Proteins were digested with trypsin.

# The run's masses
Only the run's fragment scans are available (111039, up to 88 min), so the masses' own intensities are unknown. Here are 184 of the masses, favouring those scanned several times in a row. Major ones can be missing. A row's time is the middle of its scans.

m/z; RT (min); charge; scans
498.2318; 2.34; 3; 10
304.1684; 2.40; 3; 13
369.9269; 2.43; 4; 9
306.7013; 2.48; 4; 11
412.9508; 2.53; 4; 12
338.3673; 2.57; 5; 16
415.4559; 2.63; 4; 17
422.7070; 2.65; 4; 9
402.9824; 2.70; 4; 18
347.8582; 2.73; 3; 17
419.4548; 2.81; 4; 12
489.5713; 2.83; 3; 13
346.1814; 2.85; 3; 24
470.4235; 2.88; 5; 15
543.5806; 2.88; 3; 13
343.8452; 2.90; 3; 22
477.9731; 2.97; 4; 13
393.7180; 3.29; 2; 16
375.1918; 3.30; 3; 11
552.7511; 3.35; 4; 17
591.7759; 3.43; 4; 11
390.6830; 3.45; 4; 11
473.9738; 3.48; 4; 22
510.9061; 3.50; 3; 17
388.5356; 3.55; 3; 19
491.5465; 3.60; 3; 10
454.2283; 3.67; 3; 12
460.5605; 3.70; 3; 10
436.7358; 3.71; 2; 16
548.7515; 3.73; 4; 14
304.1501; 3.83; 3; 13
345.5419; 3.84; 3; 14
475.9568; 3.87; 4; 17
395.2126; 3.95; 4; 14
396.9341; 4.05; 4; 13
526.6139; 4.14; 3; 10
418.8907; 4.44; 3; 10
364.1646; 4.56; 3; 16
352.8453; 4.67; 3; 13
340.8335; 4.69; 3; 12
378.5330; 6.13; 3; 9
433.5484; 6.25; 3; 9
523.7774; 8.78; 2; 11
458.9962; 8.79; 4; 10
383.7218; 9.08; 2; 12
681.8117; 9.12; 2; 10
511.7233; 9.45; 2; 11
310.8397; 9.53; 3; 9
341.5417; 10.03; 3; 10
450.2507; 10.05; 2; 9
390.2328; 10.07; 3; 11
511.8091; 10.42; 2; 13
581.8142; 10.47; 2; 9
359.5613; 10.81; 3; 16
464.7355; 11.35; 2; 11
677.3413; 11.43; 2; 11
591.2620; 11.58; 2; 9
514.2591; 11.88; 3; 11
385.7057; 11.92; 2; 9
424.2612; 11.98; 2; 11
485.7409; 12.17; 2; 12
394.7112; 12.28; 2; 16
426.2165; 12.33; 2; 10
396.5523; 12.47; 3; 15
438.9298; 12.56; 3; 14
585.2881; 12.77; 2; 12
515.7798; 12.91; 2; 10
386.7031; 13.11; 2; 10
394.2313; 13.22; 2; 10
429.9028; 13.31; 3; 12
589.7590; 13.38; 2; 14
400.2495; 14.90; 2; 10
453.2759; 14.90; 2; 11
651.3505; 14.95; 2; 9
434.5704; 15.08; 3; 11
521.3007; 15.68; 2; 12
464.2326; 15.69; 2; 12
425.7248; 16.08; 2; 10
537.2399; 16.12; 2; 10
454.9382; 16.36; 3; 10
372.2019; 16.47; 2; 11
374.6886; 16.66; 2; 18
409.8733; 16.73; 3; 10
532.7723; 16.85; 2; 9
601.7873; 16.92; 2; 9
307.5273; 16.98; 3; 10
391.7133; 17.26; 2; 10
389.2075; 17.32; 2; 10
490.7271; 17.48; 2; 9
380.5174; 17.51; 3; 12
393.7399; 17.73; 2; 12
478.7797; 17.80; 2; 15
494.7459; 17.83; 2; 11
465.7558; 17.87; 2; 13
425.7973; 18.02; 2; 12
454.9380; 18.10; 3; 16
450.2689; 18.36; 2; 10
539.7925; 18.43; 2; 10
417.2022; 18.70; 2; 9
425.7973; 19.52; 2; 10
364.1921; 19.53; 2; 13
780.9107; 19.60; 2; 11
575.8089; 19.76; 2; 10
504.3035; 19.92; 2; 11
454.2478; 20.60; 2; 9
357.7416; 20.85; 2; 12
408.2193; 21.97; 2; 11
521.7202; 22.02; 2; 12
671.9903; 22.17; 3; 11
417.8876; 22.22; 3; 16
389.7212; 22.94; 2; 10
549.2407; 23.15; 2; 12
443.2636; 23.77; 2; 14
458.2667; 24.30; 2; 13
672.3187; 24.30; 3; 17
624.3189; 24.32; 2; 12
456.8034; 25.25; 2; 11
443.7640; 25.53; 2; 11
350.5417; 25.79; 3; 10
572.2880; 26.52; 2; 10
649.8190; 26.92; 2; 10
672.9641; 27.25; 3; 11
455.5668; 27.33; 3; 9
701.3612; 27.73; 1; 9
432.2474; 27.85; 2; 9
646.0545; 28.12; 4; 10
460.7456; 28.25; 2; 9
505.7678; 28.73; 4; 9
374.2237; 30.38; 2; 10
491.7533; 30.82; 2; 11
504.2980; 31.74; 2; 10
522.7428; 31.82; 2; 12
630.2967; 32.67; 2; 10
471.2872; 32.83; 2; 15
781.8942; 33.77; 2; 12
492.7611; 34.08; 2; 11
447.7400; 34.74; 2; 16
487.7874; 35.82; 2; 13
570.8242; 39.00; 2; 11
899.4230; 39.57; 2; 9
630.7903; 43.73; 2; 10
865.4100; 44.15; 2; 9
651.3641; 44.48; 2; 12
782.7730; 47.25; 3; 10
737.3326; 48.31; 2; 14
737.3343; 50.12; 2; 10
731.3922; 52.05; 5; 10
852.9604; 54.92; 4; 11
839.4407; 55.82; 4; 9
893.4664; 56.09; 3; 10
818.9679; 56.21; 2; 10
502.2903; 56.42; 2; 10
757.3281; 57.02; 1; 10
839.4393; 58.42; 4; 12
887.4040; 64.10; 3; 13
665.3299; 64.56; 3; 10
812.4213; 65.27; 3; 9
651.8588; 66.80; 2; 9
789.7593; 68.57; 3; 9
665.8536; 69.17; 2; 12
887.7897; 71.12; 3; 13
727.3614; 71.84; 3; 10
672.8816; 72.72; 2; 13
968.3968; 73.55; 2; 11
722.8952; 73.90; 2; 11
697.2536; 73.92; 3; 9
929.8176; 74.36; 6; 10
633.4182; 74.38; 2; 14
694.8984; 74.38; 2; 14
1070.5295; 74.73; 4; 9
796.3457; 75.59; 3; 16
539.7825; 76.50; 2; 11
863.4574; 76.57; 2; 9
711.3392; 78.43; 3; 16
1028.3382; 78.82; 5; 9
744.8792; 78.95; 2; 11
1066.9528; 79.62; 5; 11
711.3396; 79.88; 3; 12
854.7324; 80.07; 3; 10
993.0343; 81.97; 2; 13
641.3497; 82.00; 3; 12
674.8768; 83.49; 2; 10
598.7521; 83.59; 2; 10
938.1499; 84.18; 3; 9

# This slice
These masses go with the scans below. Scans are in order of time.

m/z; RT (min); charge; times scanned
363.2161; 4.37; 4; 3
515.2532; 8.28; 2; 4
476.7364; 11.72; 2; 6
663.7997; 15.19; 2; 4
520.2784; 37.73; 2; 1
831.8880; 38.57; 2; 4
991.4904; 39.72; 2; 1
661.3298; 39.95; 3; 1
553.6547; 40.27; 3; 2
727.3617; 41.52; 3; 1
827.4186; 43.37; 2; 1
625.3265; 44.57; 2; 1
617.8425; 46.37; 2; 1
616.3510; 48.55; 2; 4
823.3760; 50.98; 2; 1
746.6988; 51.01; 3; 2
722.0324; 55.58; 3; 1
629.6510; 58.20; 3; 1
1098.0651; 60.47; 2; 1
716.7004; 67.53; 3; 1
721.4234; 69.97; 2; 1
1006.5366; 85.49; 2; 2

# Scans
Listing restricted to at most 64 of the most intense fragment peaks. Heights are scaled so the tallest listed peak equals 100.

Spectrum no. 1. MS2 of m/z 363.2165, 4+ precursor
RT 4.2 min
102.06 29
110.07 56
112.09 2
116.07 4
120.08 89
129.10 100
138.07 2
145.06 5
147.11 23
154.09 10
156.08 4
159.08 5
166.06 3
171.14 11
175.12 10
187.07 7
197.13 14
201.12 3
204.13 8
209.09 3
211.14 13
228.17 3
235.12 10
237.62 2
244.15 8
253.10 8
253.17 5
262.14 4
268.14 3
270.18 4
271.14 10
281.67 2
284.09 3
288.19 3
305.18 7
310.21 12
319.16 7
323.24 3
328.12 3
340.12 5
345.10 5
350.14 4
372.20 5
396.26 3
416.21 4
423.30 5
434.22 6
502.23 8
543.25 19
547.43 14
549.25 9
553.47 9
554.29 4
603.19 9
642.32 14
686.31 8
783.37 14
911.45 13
Assignments: 129.10 is y1-H2O+ | 110.07 is Imm-H | 147.11 is y1+ | 783.37 is y7+ | 211.14 is b2-NH3+ | 911.45 is y8+ | 310.21 is b3-NH3+ | 549.25 is y5+ | 686.31 is y6+ | 305.18 is y3+ | 434.22 is y4+ | 423.30 is b4-NH3+ | 116.07 is y2-NH3++ | 350.14 is int(PHD) | 416.21 is y4-H2O+ | 228.17 is b2+
What it could be:
#1 KVVIVKPHDEGTK, very high

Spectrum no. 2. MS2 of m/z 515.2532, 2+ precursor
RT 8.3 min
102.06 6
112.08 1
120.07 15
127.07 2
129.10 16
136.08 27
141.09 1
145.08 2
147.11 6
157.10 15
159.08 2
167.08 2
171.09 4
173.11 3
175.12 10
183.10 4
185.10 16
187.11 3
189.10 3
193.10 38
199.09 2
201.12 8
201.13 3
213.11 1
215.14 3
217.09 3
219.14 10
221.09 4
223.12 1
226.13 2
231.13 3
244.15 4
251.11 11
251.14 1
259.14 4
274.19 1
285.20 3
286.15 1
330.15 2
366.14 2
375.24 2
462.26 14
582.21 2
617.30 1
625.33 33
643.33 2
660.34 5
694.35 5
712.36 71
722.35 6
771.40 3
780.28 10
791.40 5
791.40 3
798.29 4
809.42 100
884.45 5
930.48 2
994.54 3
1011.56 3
Assignments: 809.42 is y7+ | 712.36 is y6+ | 193.10 is a2+ | 625.33 is y5+ | 136.08 is Imm-Y | 462.26 is y4+ | 175.12 is y1+ | 201.12 is int(TV) | 694.35 is y6-H2O+ | 221.09 is b2+ | 791.40 is y7-H2O+ | 375.24 is y3+ | 223.12 is y4-NH3++ | 274.19 is y2+
What it could be:
#1 GYPSYSTVR, very high

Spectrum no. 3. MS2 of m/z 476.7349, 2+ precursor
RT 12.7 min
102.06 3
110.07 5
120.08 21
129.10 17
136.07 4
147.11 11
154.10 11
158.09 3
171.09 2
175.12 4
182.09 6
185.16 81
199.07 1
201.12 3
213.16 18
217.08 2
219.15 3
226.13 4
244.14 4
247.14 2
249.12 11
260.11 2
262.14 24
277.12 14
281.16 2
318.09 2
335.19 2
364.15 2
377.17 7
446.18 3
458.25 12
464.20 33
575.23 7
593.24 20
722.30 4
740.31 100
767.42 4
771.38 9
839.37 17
Assignments: 740.31 is y6+ | 185.16 is a2+ | 464.20 is y4+ | 262.14 is y2+ | 120.08 is Imm-F | 593.24 is y5+ | 213.16 is b2+ | 129.10 is y1-H2O+ | 839.37 is y7+ | 277.12 is int(FE) | 147.11 is y1+ | 249.12 is int(FE-CO) | 377.17 is y3+ | 575.23 is y5-H2O+ | 722.30 is y6-H2O+ | 219.15 is int(VF-CO) | 446.18 is y4-H2O+ | 102.06 is Imm-E | 217.08 is int(ES) | 318.09 is int(SDD) | 364.15 is int(FES) | 247.14 is int(VF) | 199.07 is int(ES-H2O)
What it could be:
#1 LVFESDDK, very high

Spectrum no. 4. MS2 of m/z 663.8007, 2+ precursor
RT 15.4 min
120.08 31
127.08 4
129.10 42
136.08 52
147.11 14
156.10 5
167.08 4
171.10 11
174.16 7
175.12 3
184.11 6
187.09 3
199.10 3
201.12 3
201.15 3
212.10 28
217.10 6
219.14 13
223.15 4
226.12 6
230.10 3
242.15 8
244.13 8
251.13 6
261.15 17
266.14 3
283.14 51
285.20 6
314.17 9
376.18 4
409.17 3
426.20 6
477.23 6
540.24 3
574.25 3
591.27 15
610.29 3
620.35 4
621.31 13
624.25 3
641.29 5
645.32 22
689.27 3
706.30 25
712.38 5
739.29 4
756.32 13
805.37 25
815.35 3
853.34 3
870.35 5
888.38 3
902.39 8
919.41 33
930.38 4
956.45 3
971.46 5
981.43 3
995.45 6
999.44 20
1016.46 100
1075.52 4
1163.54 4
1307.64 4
Assignments: 1016.46 is y9+ | 136.08 is Imm-Y | 283.14 is a2+ | 129.10 is y1-H2O+ | 919.41 is y8+ | 120.08 is Imm-F | 212.10 is int(PN) | 706.30 is y6+ | 805.37 is y7+ | 999.44 is y9-NH3+ | 261.15 is y2+ | 591.27 is y5+ | 244.13 is y2-NH3+ | 902.39 is y8-NH3+ | 477.23 is y4+ | 426.20 is int(PNVD) | 184.11 is int(PN-CO) | 641.29 is int(PNVDNT) | 1163.54 is y10+ | 376.18 is y3+ | 574.25 is y5-NH3+ | 689.27 is y6-NH3+ | 540.24 is int(PNVDN)
What it could be:
#1 YFPNVDNTDNK, very high

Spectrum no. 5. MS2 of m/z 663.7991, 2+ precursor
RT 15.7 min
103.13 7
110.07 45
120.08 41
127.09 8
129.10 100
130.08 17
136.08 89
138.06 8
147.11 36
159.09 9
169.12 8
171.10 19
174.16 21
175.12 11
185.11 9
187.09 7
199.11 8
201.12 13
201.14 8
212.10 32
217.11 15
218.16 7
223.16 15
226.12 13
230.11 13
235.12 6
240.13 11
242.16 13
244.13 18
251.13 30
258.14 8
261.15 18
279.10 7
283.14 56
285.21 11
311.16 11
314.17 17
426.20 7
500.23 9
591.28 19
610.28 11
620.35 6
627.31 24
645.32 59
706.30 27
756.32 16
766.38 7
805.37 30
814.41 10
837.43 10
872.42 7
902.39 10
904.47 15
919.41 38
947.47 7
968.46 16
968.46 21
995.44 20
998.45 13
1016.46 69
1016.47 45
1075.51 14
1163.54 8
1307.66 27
The same precursor as scan 4 and at about the same time. Shared peaks include that scan's y2+, y5+, y6+, y7+, y8+, y9+ and y10+.
Assignments: 136.08 is Imm-Y | 1016.46 is y9+ | 283.14 is a2+ | 120.08 is Imm-F | 919.41 is y8+ | 805.37 is y7+ | 706.30 is y6+ | 591.28 is y5+ | 261.15 is y2+ | 998.45 is y9-H2O+ | 902.39 is y8-NH3+ | 1163.54 is y10+ | 426.20 is int(PNVD)
What it could be:
#1 YFPNVDNTDNK, very high

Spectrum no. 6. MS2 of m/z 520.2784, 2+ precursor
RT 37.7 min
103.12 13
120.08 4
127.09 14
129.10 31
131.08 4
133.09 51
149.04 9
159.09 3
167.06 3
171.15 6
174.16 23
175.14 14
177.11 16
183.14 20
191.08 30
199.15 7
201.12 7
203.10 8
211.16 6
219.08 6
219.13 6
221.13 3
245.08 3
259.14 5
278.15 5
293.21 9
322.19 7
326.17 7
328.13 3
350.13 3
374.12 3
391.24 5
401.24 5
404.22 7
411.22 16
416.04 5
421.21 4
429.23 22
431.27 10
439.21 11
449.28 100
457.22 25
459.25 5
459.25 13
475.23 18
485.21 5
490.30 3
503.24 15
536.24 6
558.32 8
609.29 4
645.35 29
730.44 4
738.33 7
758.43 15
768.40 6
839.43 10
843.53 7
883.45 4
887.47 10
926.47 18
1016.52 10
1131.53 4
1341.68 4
Assignments: 129.10 is y1-H2O+ | 926.47 is y8+ | 411.22 is y7-H2O++ | 839.43 is y7+ | 201.12 is b2+ | 768.40 is y6+ | 391.24 is y3+ | 278.15 is y2+ | 490.30 is y4+
What it could be:
#1 ISAYDVIMK, high

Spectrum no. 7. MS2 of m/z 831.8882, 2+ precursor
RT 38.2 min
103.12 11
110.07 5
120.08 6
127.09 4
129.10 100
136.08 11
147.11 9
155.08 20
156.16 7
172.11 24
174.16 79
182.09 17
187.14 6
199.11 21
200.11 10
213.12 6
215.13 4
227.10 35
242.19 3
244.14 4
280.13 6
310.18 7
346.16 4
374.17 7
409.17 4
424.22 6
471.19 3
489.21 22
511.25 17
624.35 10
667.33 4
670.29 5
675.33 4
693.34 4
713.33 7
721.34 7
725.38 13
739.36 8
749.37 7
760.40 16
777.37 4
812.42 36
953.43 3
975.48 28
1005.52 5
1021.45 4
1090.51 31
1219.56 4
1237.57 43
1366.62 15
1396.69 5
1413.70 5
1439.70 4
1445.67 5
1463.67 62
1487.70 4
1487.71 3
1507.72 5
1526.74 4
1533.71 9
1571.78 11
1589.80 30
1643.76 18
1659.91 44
Assignments: 129.10 is y1-H2O+ | 1463.67 is y12+ | 1237.57 is y10+ | 812.42 is y7+ | 1090.51 is y9+ | 975.48 is y8+ | 172.11 is a2+ | 182.09 is b2-H2O+ | 511.25 is y4+ | 1366.62 is y11+ | 725.38 is y6+ | 136.08 is Imm-Y | 147.11 is y1+ | 310.18 is y2+ | 374.17 is int(PEF) | 424.22 is y3+ | 120.08 is Imm-F | 280.13 is b3-NH3+ | 670.29 is b6-H2O+ | 1445.67 is y12-H2O+ | 1219.56 is y10-H2O+ | 409.17 is b4-NH3+
What it could be:
#1 QAPEFDYSTLSNYK, very high

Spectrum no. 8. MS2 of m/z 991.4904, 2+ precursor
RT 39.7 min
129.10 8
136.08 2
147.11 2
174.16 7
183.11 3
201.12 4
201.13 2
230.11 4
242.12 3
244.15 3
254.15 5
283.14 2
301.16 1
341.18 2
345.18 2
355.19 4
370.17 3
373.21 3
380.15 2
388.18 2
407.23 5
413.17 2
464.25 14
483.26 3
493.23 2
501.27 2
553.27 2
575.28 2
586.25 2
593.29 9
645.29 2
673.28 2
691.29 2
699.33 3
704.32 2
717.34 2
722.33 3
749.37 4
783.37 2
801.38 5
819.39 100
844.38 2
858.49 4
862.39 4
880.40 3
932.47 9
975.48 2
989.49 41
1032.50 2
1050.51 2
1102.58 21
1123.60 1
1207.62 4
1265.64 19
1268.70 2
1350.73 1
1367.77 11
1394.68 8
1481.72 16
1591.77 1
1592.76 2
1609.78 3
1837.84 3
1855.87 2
Assignments: 819.39 is y7+ | 989.49 is y9+ | 1102.58 is y10+ | 1265.64 is y11+ | 1481.72 is y13+ | 464.25 is y4+ | 593.29 is y5+ | 932.47 is y8+ | 1394.68 is y12+ | 801.38 is y7-H2O+ | 254.15 is b3-H2O+ | 407.23 is y3+ | 230.11 is int(TQ) | 862.39 is b8-H2O+ | 355.19 is b4-H2O+ | 201.12 is b2+ | 373.21 is b4+ | 183.11 is b2-H2O+ | 722.33 is y6+ | 1609.78 is y14+ | 880.40 is b8+ | 483.26 is b5-H2O+ | 699.33 is b7-H2O+ | 1032.50 is b10-H2O+ | 1050.51 is b10+ | 388.18 is int(SATQ) | 575.28 is y5-H2O+ | 673.28 is int(PEEGPY) | 1592.76 is y14-NH3+ | 717.34 is b7+ | 704.32 is y6-H2O+ | 136.08 is Imm-Y | 501.27 is b5+ | 493.23 is int(SEYL) | 975.48 is b9-H2O+ | 413.17 is int(PEEG) | 380.15 is int(SEY) | 1591.77 is y14-H2O+
What it could be:
#1 LSATQSEYLGIPEEGPYK, very high

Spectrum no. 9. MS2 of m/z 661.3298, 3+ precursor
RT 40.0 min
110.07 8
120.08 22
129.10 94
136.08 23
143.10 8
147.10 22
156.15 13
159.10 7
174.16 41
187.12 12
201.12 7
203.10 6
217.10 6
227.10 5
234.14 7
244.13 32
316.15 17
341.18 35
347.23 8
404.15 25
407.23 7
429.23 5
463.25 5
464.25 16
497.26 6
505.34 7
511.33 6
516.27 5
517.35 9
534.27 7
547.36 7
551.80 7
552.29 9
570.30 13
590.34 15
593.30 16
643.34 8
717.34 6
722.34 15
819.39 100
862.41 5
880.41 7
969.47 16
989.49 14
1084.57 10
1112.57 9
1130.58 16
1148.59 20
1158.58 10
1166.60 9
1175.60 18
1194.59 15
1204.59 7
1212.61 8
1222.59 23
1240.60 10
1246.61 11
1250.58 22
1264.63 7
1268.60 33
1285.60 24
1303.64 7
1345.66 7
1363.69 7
The same neutral mass as scan 8, at another charge and at about the same time. Recurring here: that scan's b7+, b8+, y3+, y4+, y5+, y6+, y7+ and y9+.
Assignments: 819.39 is y7+ | 129.10 is y1-H2O+ | 136.08 is Imm-Y | 593.30 is y5+ | 464.25 is y4+ | 722.34 is y6+ | 989.49 is y9+ | 1084.57 is y10-H2O+ | 201.12 is b2+ | 407.23 is y3+ | 551.80 is y10++ | 880.41 is b8+ | 717.34 is b7+ | 862.41 is b8-H2O+
What it could be:
#1 LSATQSEYLGIPEEGPYK, very high

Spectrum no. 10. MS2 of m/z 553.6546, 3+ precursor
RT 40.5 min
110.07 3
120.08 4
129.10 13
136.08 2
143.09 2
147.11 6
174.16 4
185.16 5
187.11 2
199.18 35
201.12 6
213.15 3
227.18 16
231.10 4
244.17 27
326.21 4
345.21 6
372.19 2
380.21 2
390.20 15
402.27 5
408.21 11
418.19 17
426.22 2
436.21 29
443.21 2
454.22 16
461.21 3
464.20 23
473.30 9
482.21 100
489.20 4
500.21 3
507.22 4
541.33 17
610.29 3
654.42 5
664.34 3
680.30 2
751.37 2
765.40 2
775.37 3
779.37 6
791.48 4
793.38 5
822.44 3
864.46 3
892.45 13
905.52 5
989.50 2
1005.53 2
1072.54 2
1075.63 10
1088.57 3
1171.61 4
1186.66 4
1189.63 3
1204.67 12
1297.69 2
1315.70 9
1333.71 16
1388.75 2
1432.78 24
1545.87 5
Assignments: 199.18 is a2+ | 244.17 is y2+ | 1432.78 is y13+ | 541.33 is y5+ | 1333.71 is y12+ | 227.18 is b2+ | 129.10 is y1-H2O+ | 1204.67 is y11+ | 1075.63 is y10+ | 1315.70 is y12-H2O+ | 345.21 is y3+ | 147.11 is y1+ | 905.52 is y8+ | 1545.87 is y14+ | 654.42 is y6+ | 1186.66 is y11-H2O+ | 791.48 is y7+ | 110.07 is Imm-H | 1005.53 is b9+
What it could be:
#1 LLVEEGLNHLPVTPK, very high

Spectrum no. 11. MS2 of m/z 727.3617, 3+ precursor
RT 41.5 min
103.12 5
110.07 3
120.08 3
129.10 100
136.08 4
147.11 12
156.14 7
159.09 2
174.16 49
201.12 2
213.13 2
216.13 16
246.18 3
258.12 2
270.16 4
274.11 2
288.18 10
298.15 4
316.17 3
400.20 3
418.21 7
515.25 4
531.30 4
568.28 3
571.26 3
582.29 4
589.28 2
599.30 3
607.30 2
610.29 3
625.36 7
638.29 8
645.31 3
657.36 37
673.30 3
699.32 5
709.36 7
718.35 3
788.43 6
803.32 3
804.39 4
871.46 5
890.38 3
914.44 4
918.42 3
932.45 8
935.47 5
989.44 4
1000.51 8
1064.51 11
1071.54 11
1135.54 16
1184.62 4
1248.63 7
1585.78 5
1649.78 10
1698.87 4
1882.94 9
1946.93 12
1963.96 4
Assignments: 129.10 is y1-H2O+ | 1135.54 is y9+ | 216.13 is b2+ | 1946.93 is y16-H2O+ | 147.11 is y1+ | 1064.51 is y8+ | 1071.54 is y9-CH4SO+ | 1649.78 is y14+ | 1000.51 is y8-CH4SO+ | 932.45 is b8+ | 625.36 is y5+ | 1248.63 is y10+ | 418.21 is b3+ | 788.43 is y6+ | 935.47 is y7+ | 871.46 is y7-CH4SO+ | 1585.78 is y14-CH4SO+ | 136.08 is Imm-Y | 804.39 is b7+ | 1698.87 is y15-CH4SO+ | 531.30 is b4+ | 914.44 is b8-H2O+ | 246.18 is y2+ | 110.07 is Imm-H | 400.20 is b3-H2O+ | 568.28 is y9++ | 274.11 is int(SGE) | 159.09 is Imm-W
What it could be:
#1 SKW[+15.9949]LSGEQLAEM[+15.9949]YHELVK, high

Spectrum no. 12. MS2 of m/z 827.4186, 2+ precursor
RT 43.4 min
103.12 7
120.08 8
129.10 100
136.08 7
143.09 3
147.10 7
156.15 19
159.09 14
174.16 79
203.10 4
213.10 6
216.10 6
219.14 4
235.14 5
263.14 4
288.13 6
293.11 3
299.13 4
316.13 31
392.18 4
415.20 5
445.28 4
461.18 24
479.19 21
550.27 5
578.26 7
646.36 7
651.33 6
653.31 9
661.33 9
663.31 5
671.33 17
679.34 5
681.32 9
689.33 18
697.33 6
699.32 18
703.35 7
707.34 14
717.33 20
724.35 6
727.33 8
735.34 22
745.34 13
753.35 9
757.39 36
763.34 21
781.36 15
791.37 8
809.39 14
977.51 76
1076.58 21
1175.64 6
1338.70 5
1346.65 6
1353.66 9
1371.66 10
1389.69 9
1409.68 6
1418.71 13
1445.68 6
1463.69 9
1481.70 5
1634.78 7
Assignments: 129.10 is y1-H2O+ | 977.51 is y9+ | 316.13 is b2+ | 461.18 is b3-H2O+ | 479.19 is b3+ | 1076.58 is y10+ | 159.09 is Imm-W | 661.33 is y12-NH3++ | 136.08 is Imm-Y | 578.26 is b4+ | 646.36 is y6+ | 288.13 is a2+ | 1175.64 is y11+ | 1338.70 is y12+ | 550.27 is a4+ | 445.28 is y4+ | 392.18 is int(EYV)
What it could be:
#1 WEYVVPYANSGLQK, high

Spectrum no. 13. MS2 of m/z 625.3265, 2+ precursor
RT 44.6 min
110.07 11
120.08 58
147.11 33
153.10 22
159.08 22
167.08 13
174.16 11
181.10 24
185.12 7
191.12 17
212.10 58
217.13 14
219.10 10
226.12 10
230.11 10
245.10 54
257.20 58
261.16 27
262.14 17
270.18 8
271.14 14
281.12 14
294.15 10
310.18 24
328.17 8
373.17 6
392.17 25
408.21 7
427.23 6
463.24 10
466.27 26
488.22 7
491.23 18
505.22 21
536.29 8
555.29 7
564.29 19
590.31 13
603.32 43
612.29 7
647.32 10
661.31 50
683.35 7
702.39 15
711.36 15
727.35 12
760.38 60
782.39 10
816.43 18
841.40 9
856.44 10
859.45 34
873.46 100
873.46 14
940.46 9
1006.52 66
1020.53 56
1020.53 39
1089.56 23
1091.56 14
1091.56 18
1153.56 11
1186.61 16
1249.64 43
Assignments: 873.46 is y8+ | 212.10 is b3-H2O+ | 120.08 is Imm-F | 1020.53 is y9+ | 1249.64 is parent+ | 603.32 is y5+ | 147.11 is y1+ | 466.27 is y4+ | 310.18 is y2+ | 159.08 is b2+ | 816.43 is y7+ | 1091.56 is y10+ | 702.39 is y6+ | 110.07 is Imm-H | 230.11 is b3+ | 856.44 is y8-NH3+ | 647.32 is b7+ | 841.40 is b9+ | 940.46 is b10+
What it could be:
#1 ASAFGNVHGVYK, high

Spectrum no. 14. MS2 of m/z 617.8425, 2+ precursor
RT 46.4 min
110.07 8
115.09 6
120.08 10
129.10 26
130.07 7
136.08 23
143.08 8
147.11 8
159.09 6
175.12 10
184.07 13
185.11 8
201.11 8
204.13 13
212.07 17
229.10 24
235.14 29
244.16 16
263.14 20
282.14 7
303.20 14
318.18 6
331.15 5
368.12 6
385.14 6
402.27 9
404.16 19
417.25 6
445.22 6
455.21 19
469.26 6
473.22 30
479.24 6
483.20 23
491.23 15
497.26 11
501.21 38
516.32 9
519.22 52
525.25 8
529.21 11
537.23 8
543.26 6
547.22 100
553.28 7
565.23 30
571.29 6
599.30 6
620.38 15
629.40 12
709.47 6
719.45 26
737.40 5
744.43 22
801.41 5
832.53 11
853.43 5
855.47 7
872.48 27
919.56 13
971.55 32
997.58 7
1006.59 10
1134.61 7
Assignments: 129.10 is y1-H2O+ | 719.45 is y7+ | 229.10 is b2+ | 620.38 is y6+ | 204.13 is y2+ | 919.56 is y9+ | 832.53 is y8+ | 1006.59 is y10+ | 120.08 is Imm-F | 402.27 is y4+ | 147.11 is y1+ | 385.14 is b4-H2O+
What it could be:
#1 NNSSIVAFVVGK, very high

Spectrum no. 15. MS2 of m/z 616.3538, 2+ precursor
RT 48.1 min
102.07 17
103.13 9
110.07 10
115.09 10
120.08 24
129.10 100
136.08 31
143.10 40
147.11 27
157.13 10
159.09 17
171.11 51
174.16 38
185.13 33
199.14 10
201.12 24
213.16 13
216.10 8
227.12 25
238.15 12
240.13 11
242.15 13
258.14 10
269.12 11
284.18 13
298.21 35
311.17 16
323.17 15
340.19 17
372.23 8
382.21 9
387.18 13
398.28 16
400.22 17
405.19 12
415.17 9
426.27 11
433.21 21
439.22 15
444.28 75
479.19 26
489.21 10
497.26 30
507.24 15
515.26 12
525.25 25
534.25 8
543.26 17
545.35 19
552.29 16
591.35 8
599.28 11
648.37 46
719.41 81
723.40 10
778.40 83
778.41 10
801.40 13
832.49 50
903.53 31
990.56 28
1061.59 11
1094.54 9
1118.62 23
Assignments: 129.10 is y1-H2O+ | 719.41 is y7+ | 444.28 is y4+ | 171.11 is b2+ | 832.49 is y8+ | 648.37 is y6+ | 903.53 is y9+ | 990.56 is y10+ | 147.11 is y1+ | 120.08 is Imm-F | 1118.62 is y12+ | 400.22 is b5+ | 311.17 is b4-H2O+ | 242.15 is b3+ | 1061.59 is y11+ | 426.27 is y4-H2O+ | 382.21 is b5-H2O+ | 591.35 is y5+
What it could be:
#1 LGASALAGFPSLK, very high

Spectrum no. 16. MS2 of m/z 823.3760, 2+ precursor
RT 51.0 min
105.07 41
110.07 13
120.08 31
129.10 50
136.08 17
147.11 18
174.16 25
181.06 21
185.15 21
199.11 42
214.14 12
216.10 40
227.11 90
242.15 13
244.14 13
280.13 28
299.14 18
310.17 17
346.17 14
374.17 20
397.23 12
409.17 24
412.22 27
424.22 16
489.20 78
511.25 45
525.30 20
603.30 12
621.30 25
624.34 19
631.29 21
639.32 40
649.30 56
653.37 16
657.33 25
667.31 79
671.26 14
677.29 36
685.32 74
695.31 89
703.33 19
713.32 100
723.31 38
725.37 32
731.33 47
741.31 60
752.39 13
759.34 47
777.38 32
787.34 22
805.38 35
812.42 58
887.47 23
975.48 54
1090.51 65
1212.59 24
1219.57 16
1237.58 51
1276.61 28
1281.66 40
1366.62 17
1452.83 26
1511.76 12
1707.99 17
Against scan 7, the neutral mass is about 17.02 Da lighter. Shared peaks include scan 7's y1+, y3+, y4+, y7+, y8+, y9+, y10+ and y11+.
Assignments: 489.20 is int(PEFD) | 1090.51 is y9+ | 812.42 is y7+ | 975.48 is y8+ | 1237.58 is y10+ | 129.10 is y1-H2O+ | 759.34 is y13-NH3++ | 511.25 is y4+ | 120.08 is Imm-F | 280.13 is b3+ | 409.17 is b4+ | 374.17 is int(PEF) | 147.11 is y1+ | 136.08 is Imm-Y | 1366.62 is y11+ | 424.22 is y3+ | 1219.57 is y10-H2O+ | 671.26 is b6+
What it could be:
#1 [-17.0265]-QAPEFDYSTLSNYK, very high

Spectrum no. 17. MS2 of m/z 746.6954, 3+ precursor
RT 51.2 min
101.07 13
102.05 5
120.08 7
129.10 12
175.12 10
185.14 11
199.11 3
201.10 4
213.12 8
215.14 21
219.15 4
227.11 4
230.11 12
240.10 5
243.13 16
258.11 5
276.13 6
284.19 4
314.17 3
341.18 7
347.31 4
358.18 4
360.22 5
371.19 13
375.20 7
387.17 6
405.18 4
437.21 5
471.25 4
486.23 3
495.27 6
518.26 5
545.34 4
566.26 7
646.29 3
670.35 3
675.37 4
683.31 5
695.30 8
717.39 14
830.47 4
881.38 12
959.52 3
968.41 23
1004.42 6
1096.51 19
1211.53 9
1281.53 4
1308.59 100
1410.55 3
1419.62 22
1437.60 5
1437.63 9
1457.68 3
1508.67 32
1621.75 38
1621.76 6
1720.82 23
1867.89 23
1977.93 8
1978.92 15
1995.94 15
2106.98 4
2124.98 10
Assignments: 1308.59 is y10+ | 1621.75 is y13+ | 1508.67 is y12+ | 1867.89 is y15+ | 1720.82 is y14+ | 968.41 is y7+ | 1419.62 is y11-H2O+ | 215.14 is a2+ | 1096.51 is y8+ | 243.13 is b2+ | 1978.92 is y16-NH3+ | 1995.94 is y16+ | 371.19 is b3+ | 101.07 is Imm-Q | 881.38 is y6+ | 2124.98 is y17+ | 175.12 is y1+ | 1437.63 is y11+ | 1211.53 is y9+ | 695.30 is y5+ | 1977.93 is y16-H2O+ | 341.18 is int(PDK) | 120.08 is Imm-F | 566.26 is y4+ | 375.20 is int(QFV) | 276.13 is int(QF) | 387.17 is int(EQF-H2O) | 102.05 is Imm-E | 437.21 is y3+ | 518.26 is b4+ | 405.18 is int(EQF) | 2106.98 is y17-H2O+ | 314.17 is int(LAE) | 670.35 is b12-H2O++
What it could be:
#1 IEQFVLAEPDKSWEEFDR, very high

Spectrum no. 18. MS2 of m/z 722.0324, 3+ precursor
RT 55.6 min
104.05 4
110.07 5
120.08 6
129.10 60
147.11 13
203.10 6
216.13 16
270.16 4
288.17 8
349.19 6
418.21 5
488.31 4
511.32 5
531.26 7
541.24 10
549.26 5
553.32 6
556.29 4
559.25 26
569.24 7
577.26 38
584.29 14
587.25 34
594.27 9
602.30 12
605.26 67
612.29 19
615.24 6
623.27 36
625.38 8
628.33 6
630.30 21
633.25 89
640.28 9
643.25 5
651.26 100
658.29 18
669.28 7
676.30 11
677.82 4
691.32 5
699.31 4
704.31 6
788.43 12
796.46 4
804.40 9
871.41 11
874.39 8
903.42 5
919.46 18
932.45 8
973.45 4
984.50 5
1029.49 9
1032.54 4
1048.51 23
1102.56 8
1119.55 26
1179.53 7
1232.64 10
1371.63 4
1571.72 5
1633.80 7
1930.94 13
Against scan 11, the neutral mass is about 15.99 Da lighter. Recurring here: that scan's b2+, b3+, b7+, b8+ and y6+. Moved by the same mass: that scan's y7+ to 919.46, y8+ to 1048.51, y9+ to 1119.55, y10+ to 1232.64, y14+ to 1633.80.
Assignments: 129.10 is y1-H2O+ | 1119.55 is y9+ | 1048.51 is y8+ | 919.46 is y7+ | 216.13 is b2+ | 1930.94 is y16-H2O+ | 788.43 is y6+ | 1232.64 is y10+ | 804.40 is b7+ | 932.45 is b8+ | 625.38 is y5+ | 1633.80 is y14+ | 110.07 is Imm-H | 418.21 is b3+ | 903.42 is b15++ | 488.31 is y4+ | 104.05 is Imm-M
What it could be:
#1 SKW[+15.9949]LSGEQLAEMYHELVK, high

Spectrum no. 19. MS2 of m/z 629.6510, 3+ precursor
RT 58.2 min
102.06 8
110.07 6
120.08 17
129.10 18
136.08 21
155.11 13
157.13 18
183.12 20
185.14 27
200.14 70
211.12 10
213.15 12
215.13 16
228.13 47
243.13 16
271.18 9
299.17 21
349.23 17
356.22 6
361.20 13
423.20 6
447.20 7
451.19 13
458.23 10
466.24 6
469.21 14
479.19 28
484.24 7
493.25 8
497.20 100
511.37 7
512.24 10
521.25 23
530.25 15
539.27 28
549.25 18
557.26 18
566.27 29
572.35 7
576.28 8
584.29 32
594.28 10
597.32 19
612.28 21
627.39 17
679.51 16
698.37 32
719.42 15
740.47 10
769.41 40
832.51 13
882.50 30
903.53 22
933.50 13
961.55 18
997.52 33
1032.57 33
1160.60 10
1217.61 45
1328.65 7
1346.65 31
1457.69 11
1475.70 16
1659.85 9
Assignments: 200.14 is a2+ | 228.13 is b2+ | 1217.61 is y10+ | 769.41 is y6+ | 997.52 is y8+ | 698.37 is y5+ | 1346.65 is y11+ | 882.50 is y7+ | 299.17 is b3+ | 136.08 is Imm-Y | 597.32 is y4+ | 1475.70 is y12+ | 361.20 is y2+ | 1457.69 is y12-H2O+ | 1160.60 is y9+ | 271.18 is a3+ | 102.06 is Imm-E | 1328.65 is y11-H2O+ | 110.07 is Imm-H
What it could be:
#1 NLALEEGYDLATHVWR, very high

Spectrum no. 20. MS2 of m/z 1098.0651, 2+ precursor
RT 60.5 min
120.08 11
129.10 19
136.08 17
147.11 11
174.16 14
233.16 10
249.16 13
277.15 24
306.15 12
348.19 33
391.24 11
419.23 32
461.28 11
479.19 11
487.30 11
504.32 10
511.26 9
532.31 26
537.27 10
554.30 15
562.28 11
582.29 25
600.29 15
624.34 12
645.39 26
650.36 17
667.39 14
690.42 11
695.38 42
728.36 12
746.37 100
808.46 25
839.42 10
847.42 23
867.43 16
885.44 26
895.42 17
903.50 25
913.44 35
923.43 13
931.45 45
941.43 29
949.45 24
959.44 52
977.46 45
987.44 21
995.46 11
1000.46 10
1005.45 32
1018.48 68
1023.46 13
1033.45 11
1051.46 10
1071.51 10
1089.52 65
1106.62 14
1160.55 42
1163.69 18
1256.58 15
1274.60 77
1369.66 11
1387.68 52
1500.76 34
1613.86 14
Assignments: 746.37 is y7+ | 1274.60 is y13+ | 1018.48 is y10+ | 1089.52 is y11+ | 1387.68 is y14+ | 695.38 is b6+ | 1160.55 is y12+ | 1500.76 is y15+ | 348.19 is b3+ | 419.23 is b4+ | 808.46 is b7+ | 582.29 is b5+ | 277.15 is b2+ | 847.42 is y8+ | 129.10 is y1-H2O+ | 136.08 is Imm-Y | 1256.58 is y13-H2O+ | 554.30 is a5+ | 1613.86 is y16+ | 1106.62 is b10+ | 667.39 is a6+ | 249.16 is a2+ | 306.15 is int(AAY) | 728.36 is y7-H2O+ | 461.28 is int(AYLL) | 391.24 is a4+ | 1369.66 is y14-H2O+ | 562.28 is y5+ | 1071.51 is y11-H2O+
What it could be:
#1 YLAAYLLLNAAGNTPSSDNVK, high

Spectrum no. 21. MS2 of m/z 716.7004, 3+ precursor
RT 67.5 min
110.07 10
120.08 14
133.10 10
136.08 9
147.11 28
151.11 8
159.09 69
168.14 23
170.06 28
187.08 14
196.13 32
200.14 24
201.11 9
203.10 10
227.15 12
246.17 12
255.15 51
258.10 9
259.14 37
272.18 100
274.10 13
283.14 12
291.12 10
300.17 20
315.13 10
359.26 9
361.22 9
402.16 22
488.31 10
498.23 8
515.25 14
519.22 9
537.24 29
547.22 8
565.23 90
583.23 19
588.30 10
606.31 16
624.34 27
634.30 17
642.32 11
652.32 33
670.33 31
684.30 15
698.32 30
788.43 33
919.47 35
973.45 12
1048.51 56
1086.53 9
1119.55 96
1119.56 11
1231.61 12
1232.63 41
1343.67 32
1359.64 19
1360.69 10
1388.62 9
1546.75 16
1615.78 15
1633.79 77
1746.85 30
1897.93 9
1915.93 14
Against scan 18, the neutral mass is about 16.00 Da lighter. Recurring here: that scan's y6+, y7+, y8+, y9+, y10+ and y14+.
Assignments: 1119.55 is y9+ | 1633.79 is y14+ | 159.09 is Imm-W | 1048.51 is y8+ | 1232.63 is y10+ | 919.47 is y7+ | 788.43 is y6+ | 1343.67 is y11-NH3+ | 402.16 is int(SGEQ) | 1546.75 is y13+ | 606.31 is b11-H2O++ | 1615.78 is y14-H2O+ | 1915.93 is y16-NH3+ | 274.10 is int(SGE) | 642.32 is b6-NH3+ | 110.07 is Imm-H | 1360.69 is y11+ | 315.13 is int(GEQ) | 136.08 is Imm-Y
What it could be:
#1 SKWLSGEQLAEMYHELVK, very high

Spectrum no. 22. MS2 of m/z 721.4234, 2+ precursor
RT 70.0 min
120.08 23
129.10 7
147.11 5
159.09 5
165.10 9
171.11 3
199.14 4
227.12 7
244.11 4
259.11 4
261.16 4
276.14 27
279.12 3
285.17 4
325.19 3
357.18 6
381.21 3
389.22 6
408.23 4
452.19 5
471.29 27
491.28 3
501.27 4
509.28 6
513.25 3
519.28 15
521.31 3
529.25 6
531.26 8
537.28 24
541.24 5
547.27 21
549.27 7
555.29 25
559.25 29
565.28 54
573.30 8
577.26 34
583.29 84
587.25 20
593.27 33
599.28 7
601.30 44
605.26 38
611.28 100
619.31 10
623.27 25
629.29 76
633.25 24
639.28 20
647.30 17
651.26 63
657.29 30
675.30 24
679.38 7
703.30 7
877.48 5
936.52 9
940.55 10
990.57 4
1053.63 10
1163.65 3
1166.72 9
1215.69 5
Assignments: 471.29 is y4+ | 276.14 is b2+ | 120.08 is Imm-F | 1053.63 is y9+ | 940.55 is y8+ | 1166.72 is y10+ | 389.22 is b3+ | 147.11 is y1+
What it could be:
#1 FQIIDQLLPNLK, low

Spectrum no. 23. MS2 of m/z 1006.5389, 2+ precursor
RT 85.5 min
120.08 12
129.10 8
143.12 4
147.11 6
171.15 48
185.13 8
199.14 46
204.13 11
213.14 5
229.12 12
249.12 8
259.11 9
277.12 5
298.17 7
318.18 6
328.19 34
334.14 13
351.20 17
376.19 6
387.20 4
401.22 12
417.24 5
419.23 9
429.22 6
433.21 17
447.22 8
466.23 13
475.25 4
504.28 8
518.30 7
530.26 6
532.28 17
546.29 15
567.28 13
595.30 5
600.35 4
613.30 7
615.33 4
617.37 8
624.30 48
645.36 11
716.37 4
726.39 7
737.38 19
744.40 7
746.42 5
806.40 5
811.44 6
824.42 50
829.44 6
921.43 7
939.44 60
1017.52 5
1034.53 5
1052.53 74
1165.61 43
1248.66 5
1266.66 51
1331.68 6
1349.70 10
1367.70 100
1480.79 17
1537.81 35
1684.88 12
Assignments: 1367.70 is y13+ | 1052.53 is y10+ | 939.44 is y9+ | 1266.66 is y12+ | 824.42 is y8+ | 171.15 is a2+ | 624.30 is y6+ | 199.14 is b2+ | 1165.61 is y11+ | 1537.81 is y15+ | 328.19 is b3+ | 737.38 is y7+ | 532.28 is b5+ | 351.20 is y3+ | 1480.79 is y14+ | 433.21 is int(VEFG) | 567.28 is y5+ | 334.14 is int(EFG) | 466.23 is y4+ | 229.12 is int(VE) | 120.08 is Imm-F | 1684.88 is y16+ | 645.36 is b6+ | 204.13 is y2+ | 1349.70 is y13-H2O+ | 419.23 is int(FGIT) | 249.12 is int(EF-CO) | 504.28 is a5+ | 617.37 is a6+ | 921.43 is y9-H2O+ | 376.19 is int(VEF) | 829.44 is b8-H2O+ | 318.18 is int(FGI) | 746.42 is b7+ | 1034.53 is y10-H2O+ | 806.40 is y8-H2O+ | 277.12 is int(EF) | 475.25 is b4+
What it could be:
#1 VVEFGITTLIDSLGTDFGK, high

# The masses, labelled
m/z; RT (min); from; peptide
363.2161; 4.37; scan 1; KVVIVKPHDEGTK
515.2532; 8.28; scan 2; GYPSYSTVR
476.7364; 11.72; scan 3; LVFESDDK
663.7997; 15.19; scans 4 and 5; YFPNVDNTDNK
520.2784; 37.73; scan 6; ISAYDVIMK
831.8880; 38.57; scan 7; QAPEFDYSTLSNYK
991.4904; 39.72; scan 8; LSATQSEYLGIPEEGPYK
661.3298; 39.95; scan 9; LSATQSEYLGIPEEGPYK
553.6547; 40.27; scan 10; LLVEEGLNHLPVTPK
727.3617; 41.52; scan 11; SKW[+15.9949]LSGEQLAEM[+15.9949]YHELVK
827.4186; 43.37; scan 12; WEYVVPYANSGLQK
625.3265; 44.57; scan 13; ASAFGNVHGVYK
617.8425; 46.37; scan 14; NNSSIVAFVVGK
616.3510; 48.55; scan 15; LGASALAGFPSLK
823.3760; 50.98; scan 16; [-17.0265]-QAPEFDYSTLSNYK
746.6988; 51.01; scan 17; IEQFVLAEPDKSWEEFDR
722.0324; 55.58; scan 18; SKW[+15.9949]LSGEQLAEMYHELVK
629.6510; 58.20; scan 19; NLALEEGYDLATHVWR
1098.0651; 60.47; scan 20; YLAAYLLLNAAGNTPSSDNVK
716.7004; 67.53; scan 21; SKWLSGEQLAEMYHELVK
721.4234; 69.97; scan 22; FQIIDQLLPNLK (uncertain)
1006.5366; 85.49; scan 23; VVEFGITTLIDSLGTDFGK